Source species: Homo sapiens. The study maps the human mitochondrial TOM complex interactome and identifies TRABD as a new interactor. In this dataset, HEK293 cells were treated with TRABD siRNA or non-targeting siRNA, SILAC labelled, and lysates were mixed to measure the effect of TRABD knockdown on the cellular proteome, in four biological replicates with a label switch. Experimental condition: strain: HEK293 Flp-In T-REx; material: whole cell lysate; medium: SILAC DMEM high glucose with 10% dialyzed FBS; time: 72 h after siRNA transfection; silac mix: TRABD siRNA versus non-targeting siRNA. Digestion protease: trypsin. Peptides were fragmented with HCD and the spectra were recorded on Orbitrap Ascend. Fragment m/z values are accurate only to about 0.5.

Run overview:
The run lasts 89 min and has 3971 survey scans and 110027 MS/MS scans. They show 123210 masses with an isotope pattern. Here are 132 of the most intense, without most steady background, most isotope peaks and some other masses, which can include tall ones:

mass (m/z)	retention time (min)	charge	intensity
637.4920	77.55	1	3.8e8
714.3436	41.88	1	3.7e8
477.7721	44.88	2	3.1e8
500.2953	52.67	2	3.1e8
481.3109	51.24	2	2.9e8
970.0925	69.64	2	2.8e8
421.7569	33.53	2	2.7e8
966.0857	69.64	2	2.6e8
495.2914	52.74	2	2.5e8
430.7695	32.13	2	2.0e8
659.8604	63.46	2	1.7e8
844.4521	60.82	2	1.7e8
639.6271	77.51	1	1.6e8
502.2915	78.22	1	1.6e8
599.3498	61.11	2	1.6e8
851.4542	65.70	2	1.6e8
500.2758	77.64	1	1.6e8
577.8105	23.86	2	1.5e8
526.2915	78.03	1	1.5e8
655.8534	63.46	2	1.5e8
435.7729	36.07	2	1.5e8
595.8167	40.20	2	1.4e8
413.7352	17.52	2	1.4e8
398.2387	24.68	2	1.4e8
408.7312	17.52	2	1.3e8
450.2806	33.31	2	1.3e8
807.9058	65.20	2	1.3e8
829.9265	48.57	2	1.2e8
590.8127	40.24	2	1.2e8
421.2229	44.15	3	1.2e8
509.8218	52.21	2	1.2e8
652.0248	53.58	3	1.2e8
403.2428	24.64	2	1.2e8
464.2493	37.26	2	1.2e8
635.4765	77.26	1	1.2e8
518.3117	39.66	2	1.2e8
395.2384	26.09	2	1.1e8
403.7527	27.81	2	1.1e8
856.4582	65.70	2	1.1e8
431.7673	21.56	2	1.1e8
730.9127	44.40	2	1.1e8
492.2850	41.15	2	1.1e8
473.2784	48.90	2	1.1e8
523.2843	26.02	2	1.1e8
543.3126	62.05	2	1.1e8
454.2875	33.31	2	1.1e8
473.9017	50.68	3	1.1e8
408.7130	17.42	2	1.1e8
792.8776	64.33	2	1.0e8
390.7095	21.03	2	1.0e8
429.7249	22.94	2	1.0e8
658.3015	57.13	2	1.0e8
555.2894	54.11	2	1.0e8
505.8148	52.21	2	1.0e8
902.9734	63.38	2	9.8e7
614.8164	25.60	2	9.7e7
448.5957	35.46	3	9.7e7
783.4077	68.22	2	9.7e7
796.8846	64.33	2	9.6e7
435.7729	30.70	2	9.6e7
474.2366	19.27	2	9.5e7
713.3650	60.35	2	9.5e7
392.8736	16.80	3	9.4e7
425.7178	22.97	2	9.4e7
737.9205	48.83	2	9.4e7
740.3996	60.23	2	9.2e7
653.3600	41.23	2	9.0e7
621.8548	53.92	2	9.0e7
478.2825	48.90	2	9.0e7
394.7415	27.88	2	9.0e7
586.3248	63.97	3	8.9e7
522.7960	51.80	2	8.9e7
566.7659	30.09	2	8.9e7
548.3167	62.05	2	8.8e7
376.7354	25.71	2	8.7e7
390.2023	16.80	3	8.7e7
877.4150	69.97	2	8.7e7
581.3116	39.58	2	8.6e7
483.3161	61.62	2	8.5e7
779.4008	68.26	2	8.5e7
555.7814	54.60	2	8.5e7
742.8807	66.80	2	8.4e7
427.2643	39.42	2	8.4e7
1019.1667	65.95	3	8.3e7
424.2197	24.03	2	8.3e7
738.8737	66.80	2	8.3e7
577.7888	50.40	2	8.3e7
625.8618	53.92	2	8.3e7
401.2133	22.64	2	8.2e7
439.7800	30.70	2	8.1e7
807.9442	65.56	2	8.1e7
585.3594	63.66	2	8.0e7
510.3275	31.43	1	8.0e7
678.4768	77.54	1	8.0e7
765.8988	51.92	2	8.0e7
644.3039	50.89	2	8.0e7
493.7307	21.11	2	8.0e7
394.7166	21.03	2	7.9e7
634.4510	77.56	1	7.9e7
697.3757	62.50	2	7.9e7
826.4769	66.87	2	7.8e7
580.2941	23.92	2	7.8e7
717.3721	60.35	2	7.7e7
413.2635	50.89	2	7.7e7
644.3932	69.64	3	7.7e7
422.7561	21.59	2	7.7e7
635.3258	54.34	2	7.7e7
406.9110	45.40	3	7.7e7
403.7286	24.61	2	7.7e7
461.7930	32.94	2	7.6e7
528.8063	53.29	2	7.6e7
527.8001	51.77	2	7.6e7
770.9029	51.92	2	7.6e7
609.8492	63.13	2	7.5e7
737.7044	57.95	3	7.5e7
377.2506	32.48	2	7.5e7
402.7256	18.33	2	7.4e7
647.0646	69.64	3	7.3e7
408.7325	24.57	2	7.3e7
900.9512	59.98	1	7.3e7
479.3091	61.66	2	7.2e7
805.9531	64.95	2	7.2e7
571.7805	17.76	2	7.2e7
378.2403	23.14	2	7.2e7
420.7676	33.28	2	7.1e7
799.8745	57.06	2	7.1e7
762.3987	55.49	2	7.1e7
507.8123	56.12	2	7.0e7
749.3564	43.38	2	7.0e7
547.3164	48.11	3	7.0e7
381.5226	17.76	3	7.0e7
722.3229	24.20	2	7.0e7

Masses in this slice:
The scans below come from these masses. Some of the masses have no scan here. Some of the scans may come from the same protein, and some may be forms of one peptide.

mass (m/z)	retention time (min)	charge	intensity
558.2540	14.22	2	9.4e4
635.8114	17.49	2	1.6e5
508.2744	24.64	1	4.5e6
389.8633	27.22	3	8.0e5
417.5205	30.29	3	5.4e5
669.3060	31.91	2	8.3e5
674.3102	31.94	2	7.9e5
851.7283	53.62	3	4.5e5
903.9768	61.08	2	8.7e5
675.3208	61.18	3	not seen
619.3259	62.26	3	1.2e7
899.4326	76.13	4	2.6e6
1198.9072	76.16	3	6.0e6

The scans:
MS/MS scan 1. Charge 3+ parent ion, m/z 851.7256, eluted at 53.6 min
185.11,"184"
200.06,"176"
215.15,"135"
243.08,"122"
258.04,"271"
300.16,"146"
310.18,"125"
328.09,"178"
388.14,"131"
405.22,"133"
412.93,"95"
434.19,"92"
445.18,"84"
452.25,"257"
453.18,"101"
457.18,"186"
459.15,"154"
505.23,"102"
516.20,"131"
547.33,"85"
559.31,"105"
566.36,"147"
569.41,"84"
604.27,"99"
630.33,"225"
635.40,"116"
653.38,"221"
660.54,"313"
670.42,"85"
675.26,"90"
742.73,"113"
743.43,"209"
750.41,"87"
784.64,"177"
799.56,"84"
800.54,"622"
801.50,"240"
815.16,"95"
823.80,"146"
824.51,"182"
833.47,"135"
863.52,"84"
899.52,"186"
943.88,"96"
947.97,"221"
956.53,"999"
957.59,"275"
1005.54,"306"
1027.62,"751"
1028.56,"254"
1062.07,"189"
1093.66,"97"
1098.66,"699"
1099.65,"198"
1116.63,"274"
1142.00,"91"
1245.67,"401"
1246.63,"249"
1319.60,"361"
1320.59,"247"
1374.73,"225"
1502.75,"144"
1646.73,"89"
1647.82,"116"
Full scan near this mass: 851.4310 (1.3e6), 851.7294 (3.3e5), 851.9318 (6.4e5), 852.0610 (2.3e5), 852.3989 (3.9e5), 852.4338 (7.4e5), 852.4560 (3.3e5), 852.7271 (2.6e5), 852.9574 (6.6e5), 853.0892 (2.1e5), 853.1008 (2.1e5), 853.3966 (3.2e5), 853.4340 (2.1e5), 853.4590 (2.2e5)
Explained peaks: 185.11: y1, 300.16: y2, 630.33: y6, 743.43: y7, 1116.63: y10, 947.97: y17²⁺, 1005.54: y18²⁺, 1062.07: y19²⁺, 1142.00: y20²⁺, 1098.66: y10-H2O, 1099.65: y10-H2O 13C
Possible sequences:
#1 GVNC(+57.02)IDYYSGGDK(+8.01)PYLISGADDR(+10.01) 90%

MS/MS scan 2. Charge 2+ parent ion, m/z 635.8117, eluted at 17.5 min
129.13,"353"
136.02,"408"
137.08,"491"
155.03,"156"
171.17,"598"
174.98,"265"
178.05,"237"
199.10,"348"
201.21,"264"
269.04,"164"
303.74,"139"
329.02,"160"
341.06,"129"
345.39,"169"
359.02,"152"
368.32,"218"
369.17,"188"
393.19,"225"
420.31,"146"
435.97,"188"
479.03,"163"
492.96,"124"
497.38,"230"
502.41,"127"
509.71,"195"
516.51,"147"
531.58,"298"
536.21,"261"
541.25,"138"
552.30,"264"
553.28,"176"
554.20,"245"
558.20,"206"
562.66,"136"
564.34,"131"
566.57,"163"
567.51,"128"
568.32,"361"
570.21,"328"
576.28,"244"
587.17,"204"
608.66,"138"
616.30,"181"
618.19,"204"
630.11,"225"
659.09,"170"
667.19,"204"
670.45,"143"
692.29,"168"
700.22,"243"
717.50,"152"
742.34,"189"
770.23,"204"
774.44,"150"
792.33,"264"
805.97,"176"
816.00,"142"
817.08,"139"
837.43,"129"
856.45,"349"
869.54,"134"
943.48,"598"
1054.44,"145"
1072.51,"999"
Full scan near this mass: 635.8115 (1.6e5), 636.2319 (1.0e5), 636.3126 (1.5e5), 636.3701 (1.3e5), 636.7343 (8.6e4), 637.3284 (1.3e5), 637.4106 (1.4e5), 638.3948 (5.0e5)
Explained peaks: 155.03: y1, 368.32: y3, 497.38: y4, 568.32: y5, 856.45: y7, 943.48: y8, 1072.51: y9, 199.10: b2, 774.44: b7, 137.08: y1-H2O, 171.17: a2
Possible sequences:
#1 VVESC(+57.02)QAEVNK(+8.01) 99%

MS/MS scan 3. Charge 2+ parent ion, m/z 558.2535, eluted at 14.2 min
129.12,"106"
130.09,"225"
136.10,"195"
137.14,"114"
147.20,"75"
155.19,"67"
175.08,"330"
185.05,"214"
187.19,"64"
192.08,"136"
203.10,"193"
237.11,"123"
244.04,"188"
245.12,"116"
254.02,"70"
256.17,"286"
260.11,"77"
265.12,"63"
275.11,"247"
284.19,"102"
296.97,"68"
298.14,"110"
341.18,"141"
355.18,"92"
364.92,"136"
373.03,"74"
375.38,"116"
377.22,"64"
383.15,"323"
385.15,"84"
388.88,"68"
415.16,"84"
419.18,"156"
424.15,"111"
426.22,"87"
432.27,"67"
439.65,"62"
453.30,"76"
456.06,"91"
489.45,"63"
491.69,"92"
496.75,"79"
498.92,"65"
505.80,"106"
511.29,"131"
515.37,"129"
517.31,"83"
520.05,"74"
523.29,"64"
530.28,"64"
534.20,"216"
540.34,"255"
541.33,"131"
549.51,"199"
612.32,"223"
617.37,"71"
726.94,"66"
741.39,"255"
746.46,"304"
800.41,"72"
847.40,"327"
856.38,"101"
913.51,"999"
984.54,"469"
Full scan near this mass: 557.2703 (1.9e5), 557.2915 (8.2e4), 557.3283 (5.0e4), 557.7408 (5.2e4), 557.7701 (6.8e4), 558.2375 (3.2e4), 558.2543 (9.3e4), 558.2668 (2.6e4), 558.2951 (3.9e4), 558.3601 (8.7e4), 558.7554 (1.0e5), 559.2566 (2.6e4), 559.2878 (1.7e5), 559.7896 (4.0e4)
Explained peaks: 383.15: y3, 511.29: y4, 612.32: y5, 741.39: y6, 856.38: y7, 913.51: y8, 984.54: y9, 203.10: b2, 260.11: b3, 175.08: a2, 185.05: b2-H2O or y1, 549.51: prec-H2O²⁺
Possible sequences:
#1 MAGDETQPTR(+10.01) 99%

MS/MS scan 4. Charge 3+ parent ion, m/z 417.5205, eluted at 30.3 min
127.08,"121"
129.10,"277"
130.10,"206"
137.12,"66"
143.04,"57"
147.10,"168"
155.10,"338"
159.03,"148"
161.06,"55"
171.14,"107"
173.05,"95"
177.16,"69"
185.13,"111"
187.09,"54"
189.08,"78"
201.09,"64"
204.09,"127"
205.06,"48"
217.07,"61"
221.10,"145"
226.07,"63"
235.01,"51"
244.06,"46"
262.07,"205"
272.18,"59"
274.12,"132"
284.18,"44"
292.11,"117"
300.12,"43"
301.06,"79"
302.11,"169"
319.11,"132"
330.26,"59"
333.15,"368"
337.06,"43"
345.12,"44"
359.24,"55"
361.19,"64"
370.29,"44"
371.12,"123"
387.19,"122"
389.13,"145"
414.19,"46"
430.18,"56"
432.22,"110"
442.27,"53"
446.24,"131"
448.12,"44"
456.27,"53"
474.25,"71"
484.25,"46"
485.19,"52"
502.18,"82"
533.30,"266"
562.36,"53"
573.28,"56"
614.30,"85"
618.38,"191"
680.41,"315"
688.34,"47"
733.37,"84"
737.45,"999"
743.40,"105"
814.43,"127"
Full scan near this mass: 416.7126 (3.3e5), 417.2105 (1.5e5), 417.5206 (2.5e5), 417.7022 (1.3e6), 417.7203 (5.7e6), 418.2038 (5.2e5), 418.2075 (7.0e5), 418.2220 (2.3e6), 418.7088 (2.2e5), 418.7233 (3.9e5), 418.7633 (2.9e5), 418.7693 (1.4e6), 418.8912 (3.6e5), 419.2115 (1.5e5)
Explained peaks: 147.10: y1, 204.09: y2, 319.11: y3, 432.22: y4, 389.13: y8²⁺, 272.18: b3, 359.24: b4, 474.25: b5, 187.09: y2-NH3, 302.11: y3-NH3, 414.19: y4-H2O, 244.06: a3, 129.10: a2 or y1-H2O
Possible sequences:
#1 VGDSDGSSNLDGK 99%

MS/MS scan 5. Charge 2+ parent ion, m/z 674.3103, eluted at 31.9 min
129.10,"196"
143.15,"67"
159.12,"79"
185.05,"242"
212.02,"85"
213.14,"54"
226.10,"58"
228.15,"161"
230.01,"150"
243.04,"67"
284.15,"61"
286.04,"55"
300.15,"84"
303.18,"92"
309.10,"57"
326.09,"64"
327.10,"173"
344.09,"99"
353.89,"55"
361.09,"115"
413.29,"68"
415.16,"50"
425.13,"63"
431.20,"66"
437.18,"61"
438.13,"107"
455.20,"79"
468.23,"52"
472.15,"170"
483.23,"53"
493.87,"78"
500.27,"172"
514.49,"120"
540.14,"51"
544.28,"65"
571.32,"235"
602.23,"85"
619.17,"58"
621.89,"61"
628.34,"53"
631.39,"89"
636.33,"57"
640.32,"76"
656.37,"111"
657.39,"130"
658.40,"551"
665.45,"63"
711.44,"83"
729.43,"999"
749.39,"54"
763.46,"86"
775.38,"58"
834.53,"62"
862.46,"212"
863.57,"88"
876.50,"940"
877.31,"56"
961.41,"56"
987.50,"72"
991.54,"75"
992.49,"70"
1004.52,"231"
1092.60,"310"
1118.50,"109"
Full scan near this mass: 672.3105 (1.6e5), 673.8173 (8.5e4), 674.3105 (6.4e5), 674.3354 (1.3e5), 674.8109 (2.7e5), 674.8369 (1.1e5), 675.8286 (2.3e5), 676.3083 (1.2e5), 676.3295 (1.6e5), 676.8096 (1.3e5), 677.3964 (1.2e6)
Explained peaks: 185.05: y1, 300.15: y2, 413.29: y3, 500.27: y4, 571.32: y5, 658.40: y6, 729.43: y7, 876.50: y8, 1004.52: y9, 1118.50: y10, 230.01: b2, 344.09: b3, 472.15: b4, 619.17: b5, 483.23: y4-NH3, 640.32: y6-H2O, 711.44: y7-H2O, 987.50: y9-NH3, 212.02: b2-H2O, 326.09: b3-H2O, 327.10: b3-NH3, 455.20: b4-NH3, 602.23: b5-NH3, 749.39: a7, 665.45: prec-H2O²⁺, 877.31: y8 13C
Possible sequences:
#1 DNNQFASASLDR(+10.01) 99%

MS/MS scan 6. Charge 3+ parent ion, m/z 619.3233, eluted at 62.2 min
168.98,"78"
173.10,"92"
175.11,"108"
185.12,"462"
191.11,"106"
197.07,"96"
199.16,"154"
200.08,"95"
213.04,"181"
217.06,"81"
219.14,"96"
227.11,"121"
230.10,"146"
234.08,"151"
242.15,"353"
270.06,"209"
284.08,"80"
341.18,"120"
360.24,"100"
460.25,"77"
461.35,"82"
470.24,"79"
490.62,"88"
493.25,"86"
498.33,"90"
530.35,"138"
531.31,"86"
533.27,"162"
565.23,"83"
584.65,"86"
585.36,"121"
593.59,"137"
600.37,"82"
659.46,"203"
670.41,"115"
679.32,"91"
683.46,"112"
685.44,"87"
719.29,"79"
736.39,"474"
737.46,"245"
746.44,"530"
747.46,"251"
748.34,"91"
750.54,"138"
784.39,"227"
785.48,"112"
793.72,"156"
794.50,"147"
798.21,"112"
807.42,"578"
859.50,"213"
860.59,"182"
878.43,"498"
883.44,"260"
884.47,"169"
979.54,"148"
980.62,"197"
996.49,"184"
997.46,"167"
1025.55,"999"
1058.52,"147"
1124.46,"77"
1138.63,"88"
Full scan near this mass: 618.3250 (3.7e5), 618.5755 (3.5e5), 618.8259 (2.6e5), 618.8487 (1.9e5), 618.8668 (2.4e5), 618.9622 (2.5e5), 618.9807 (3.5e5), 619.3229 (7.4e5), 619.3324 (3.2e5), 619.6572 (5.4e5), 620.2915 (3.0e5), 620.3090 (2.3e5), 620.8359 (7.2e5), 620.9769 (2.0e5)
Explained peaks: 234.08: y2, 533.27: y5, 1058.52: y9, 793.72: y14²⁺, 270.06: b2, 470.24: b4, 217.06: y2-NH3, 242.15: a2, 593.59: y10²⁺ or b10²⁺, 670.41: b6 or y6
Possible sequences:
#1 (+57.02)-VLISSLQDC(+57.02)LHGIESK 60%
#2 another sequence or form 40%

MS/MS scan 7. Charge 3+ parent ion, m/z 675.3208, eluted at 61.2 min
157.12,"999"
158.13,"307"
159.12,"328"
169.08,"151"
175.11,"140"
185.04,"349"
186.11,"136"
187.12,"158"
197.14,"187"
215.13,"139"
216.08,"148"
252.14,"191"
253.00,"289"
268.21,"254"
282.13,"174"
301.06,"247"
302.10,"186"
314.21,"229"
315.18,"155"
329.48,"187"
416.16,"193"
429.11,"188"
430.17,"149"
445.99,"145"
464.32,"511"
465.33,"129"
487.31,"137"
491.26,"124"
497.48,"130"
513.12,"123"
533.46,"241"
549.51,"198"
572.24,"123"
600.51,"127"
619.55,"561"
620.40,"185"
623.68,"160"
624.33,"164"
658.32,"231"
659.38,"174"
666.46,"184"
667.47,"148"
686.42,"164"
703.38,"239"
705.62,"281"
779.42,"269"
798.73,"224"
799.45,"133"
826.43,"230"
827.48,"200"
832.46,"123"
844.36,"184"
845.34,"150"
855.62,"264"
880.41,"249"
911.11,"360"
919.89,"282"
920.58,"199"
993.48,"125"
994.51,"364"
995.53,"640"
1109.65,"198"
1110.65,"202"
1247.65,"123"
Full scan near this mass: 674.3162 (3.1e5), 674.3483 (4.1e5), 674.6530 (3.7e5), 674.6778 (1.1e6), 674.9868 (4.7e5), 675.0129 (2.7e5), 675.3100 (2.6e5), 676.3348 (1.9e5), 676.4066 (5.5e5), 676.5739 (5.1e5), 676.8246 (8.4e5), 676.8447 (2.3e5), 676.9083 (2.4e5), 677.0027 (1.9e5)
Explained peaks: 175.11: y1, 464.32: y4, 658.32: y6, 798.73: y16²⁺, 855.62: y18²⁺, 919.89: y19²⁺, 429.11: b4, 157.12: y1-H2O, 703.38: b15-H2O²⁺, 159.12: W immonium, 465.33: y4 13C
Possible sequences:
#1 WQGGERGLSGPSGPGHMASR 90%

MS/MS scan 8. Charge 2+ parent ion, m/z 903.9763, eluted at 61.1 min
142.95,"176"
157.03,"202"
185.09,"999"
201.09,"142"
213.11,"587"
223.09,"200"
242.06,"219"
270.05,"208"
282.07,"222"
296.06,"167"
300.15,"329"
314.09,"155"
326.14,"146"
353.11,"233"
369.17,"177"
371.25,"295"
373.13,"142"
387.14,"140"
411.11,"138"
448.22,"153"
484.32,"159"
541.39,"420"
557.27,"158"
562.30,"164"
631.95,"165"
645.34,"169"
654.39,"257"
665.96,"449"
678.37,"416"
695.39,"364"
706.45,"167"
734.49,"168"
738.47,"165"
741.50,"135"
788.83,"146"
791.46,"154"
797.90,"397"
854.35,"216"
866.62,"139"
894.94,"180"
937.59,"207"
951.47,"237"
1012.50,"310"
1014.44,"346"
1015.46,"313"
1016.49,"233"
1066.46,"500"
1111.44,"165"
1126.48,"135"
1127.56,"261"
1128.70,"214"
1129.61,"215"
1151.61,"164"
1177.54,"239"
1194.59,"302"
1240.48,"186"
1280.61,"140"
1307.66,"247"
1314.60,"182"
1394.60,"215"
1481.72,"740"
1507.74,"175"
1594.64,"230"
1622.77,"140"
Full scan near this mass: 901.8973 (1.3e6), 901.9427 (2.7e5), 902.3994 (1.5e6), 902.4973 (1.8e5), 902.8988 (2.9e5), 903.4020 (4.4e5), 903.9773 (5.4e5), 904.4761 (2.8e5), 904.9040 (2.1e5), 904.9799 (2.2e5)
Explained peaks: 242.06: y2, 371.25: y3, 484.32: y4, 541.39: y5, 678.37: y6, 791.46: y7, 951.47: y8, 1066.46: y9, 1194.59: y10, 1307.66: y11, 654.39: y11²⁺, 1394.60: y12, 1481.72: y13, 797.90: y14²⁺, 854.35: y15²⁺, 213.11: b2, 326.14: b3, 1129.61: b10, 353.11: y3-H2O, 1177.54: y10-NH3, 645.34: y11-H2O²⁺, 185.09: a2, 741.50: b7 or y13²⁺, 894.94: prec-H2O²⁺
Possible sequences:
#1 VLISSLQDC(+57.02)LHGIESK(+8.01) 99%

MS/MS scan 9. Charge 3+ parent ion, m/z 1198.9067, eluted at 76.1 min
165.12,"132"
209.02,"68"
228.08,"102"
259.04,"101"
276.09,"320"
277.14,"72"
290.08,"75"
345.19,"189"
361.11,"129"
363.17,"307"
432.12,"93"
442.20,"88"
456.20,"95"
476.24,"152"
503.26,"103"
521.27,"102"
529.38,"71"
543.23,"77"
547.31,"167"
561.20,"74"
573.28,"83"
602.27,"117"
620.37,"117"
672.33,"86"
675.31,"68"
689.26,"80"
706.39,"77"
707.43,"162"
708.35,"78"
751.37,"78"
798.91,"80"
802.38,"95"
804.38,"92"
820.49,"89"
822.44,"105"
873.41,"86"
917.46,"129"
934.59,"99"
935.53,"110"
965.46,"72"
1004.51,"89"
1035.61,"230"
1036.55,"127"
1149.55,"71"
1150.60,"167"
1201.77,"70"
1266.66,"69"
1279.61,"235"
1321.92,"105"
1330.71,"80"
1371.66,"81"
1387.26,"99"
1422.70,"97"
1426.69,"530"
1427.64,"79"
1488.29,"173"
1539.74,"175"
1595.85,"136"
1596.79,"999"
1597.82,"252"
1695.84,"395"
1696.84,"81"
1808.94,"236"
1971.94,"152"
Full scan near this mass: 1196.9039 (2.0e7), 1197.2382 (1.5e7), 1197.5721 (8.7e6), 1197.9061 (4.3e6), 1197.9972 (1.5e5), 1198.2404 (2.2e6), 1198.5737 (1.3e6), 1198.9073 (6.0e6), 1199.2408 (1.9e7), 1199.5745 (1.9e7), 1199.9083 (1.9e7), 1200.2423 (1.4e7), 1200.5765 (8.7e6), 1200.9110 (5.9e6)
Explained peaks: 476.24: y4, 547.31: y5, 707.43: y6, 820.49: y7, 934.59: y8, 1035.61: y9, 1150.60: y10, 1279.61: y11, 1426.69: y12, 1539.74: y13, 1596.79: y14, 798.91: y14²⁺, 1695.84: y15, 1808.94: y16, 1971.94: y17, 1266.66: y22²⁺, 1330.71: y23²⁺, 1387.26: y24²⁺, 1422.70: y25²⁺, 1488.29: y26²⁺, 276.09: b2, 521.27: b5, 620.37: b6, 751.37: b7, 822.44: b8, 935.53: b9, 209.02: y2-NH3, 529.38: y5-H2O, 689.26: y6-H2O, 259.04: b2-NH3, 432.12: b4-H2O, 503.26: b5-H2O, 602.27: b6-H2O, 804.38: b8-H2O, 1149.55: b21-H2O²⁺, 345.19: b3-H2O or y3-H2O, 363.17: y3 or b3, 917.46: b9-H2O or y8-NH3, 708.35: y6 13C, 1036.55: y9 13C, 1427.64: y12 13C, 1597.82: y14 13C, 1696.84: y15 13C
Possible sequences:
#1 FQSSAVMALQEAC(+57.02)EAYLVGLFEDTNLC(+57.02)AIHAK(+8.01) 99%

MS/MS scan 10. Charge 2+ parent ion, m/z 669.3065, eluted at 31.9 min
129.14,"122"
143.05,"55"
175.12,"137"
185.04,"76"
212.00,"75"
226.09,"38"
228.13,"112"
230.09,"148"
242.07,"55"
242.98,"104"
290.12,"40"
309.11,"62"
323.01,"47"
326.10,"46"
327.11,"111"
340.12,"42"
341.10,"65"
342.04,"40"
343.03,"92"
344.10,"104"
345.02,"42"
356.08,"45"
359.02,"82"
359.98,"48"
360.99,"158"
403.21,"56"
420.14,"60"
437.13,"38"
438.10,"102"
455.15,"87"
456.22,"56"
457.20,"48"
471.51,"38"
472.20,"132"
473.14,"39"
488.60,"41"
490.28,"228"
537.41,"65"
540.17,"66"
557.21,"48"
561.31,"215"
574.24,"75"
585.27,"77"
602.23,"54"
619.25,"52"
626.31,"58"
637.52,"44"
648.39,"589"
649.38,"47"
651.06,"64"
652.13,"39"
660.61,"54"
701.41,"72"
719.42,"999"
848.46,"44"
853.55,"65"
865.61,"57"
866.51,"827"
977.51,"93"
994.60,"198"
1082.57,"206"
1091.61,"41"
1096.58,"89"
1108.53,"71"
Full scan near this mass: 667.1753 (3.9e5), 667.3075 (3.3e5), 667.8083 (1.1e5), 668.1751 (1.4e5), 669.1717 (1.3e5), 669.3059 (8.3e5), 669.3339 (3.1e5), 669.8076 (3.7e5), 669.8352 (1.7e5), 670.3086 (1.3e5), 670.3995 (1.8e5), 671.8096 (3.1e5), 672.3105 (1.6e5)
Relative to scan 5, this peptide measures about 10.01 Da lighter. Shared peaks include that scan's b2, b3, b4 and b5. Shifted by that mass: scan 5's y1 to 175.12, y2 to 290.12, y3 to 403.21, y4 to 490.28, y5 to 561.31.
Explained peaks: 175.12: y1, 290.12: y2, 403.21: y3, 490.28: y4, 561.31: y5, 648.39: y6, 719.42: y7, 866.51: y8, 994.60: y9, 1108.53: y10, 230.09: b2, 344.10: b3, 472.20: b4, 619.25: b5, 701.41: y7-H2O, 977.51: y9-NH3, 1091.61: y10-NH3, 212.00: b2-H2O, 326.10: b3-H2O, 327.11: b3-NH3, 455.15: b4-NH3, 602.23: b5-NH3, 473.14: b4 13C, 649.38: y6 13C
Possible sequences:
#1 DNNQFASASLDR 99%

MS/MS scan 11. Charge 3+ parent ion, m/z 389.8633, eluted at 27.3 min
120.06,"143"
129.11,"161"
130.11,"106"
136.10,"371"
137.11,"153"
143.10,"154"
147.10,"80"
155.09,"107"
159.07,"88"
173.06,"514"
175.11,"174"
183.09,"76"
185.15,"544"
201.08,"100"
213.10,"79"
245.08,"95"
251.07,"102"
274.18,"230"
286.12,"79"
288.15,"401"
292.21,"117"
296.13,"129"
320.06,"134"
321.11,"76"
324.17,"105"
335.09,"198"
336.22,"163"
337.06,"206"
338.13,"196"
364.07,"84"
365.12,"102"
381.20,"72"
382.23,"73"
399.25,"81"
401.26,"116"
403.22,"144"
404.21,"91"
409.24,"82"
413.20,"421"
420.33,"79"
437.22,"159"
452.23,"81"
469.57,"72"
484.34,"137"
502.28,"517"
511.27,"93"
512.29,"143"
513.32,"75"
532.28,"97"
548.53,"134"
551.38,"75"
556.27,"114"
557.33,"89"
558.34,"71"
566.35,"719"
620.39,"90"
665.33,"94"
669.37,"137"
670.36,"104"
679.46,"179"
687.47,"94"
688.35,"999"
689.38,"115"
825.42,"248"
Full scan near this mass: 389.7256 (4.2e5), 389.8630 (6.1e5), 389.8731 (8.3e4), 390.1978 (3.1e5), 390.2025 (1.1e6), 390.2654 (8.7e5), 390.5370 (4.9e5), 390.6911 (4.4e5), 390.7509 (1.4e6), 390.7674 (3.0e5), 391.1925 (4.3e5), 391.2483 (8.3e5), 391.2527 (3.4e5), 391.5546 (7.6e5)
Explained peaks: 185.15: y1, 401.26: y3, 201.08: y3²⁺, 502.28: y4, 688.35: y5, 825.42: y6, 413.20: y6²⁺, 143.10: b2, 213.10: b3-NH3, 159.07: W immonium, 689.38: y5 13C
Possible sequences:
#1 AASLHWTSER(+10.01) 99%

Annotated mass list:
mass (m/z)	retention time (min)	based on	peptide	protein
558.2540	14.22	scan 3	MAGDETQPTR(+10.01)	SREK1 (or a close relative)
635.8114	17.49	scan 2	VVESC(+57.02)QAEVNK(+8.01)	ABRAXAS2
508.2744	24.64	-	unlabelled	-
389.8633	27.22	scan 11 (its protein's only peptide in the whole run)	AASLHWTSER(+10.01)	SDHD (rests on one peptide)
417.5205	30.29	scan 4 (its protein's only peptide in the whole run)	VGDSDGSSNLDGK	GPATCH8 (rests on one peptide)
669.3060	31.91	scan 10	DNNQFASASLDR	COPB2
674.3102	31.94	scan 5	DNNQFASASLDR(+10.01)	COPB2
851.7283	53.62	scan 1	GVNC(+57.02)IDYYSGGDK(+8.01)PYLISGADDR(+10.01)	COPB2
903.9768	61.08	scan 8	VLISSLQDC(+57.02)LHGIESK(+8.01)	CPSF6
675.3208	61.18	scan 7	WQGGERGLSGPSGPGHMASR	SAFB2
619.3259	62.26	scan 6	(+57.02)-VLISSLQDC(+57.02)LHGIESK (uncertain)	CPSF6, if the peptide is right
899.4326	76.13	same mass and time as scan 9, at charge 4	FQSSAVMALQEAC(+57.02)EAYLVGLFEDTNLC(+57.02)AIHAK(+8.01)	H3C1
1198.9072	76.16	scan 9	FQSSAVMALQEAC(+57.02)EAYLVGLFEDTNLC(+57.02)AIHAK(+8.01)	H3C1

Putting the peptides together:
- Scans 1, 5 and 10: 2 peptides of Coatomer subunit beta' (COPB2, P35606). These scans cover residues 154-165 and 187-209 of its 906 residues.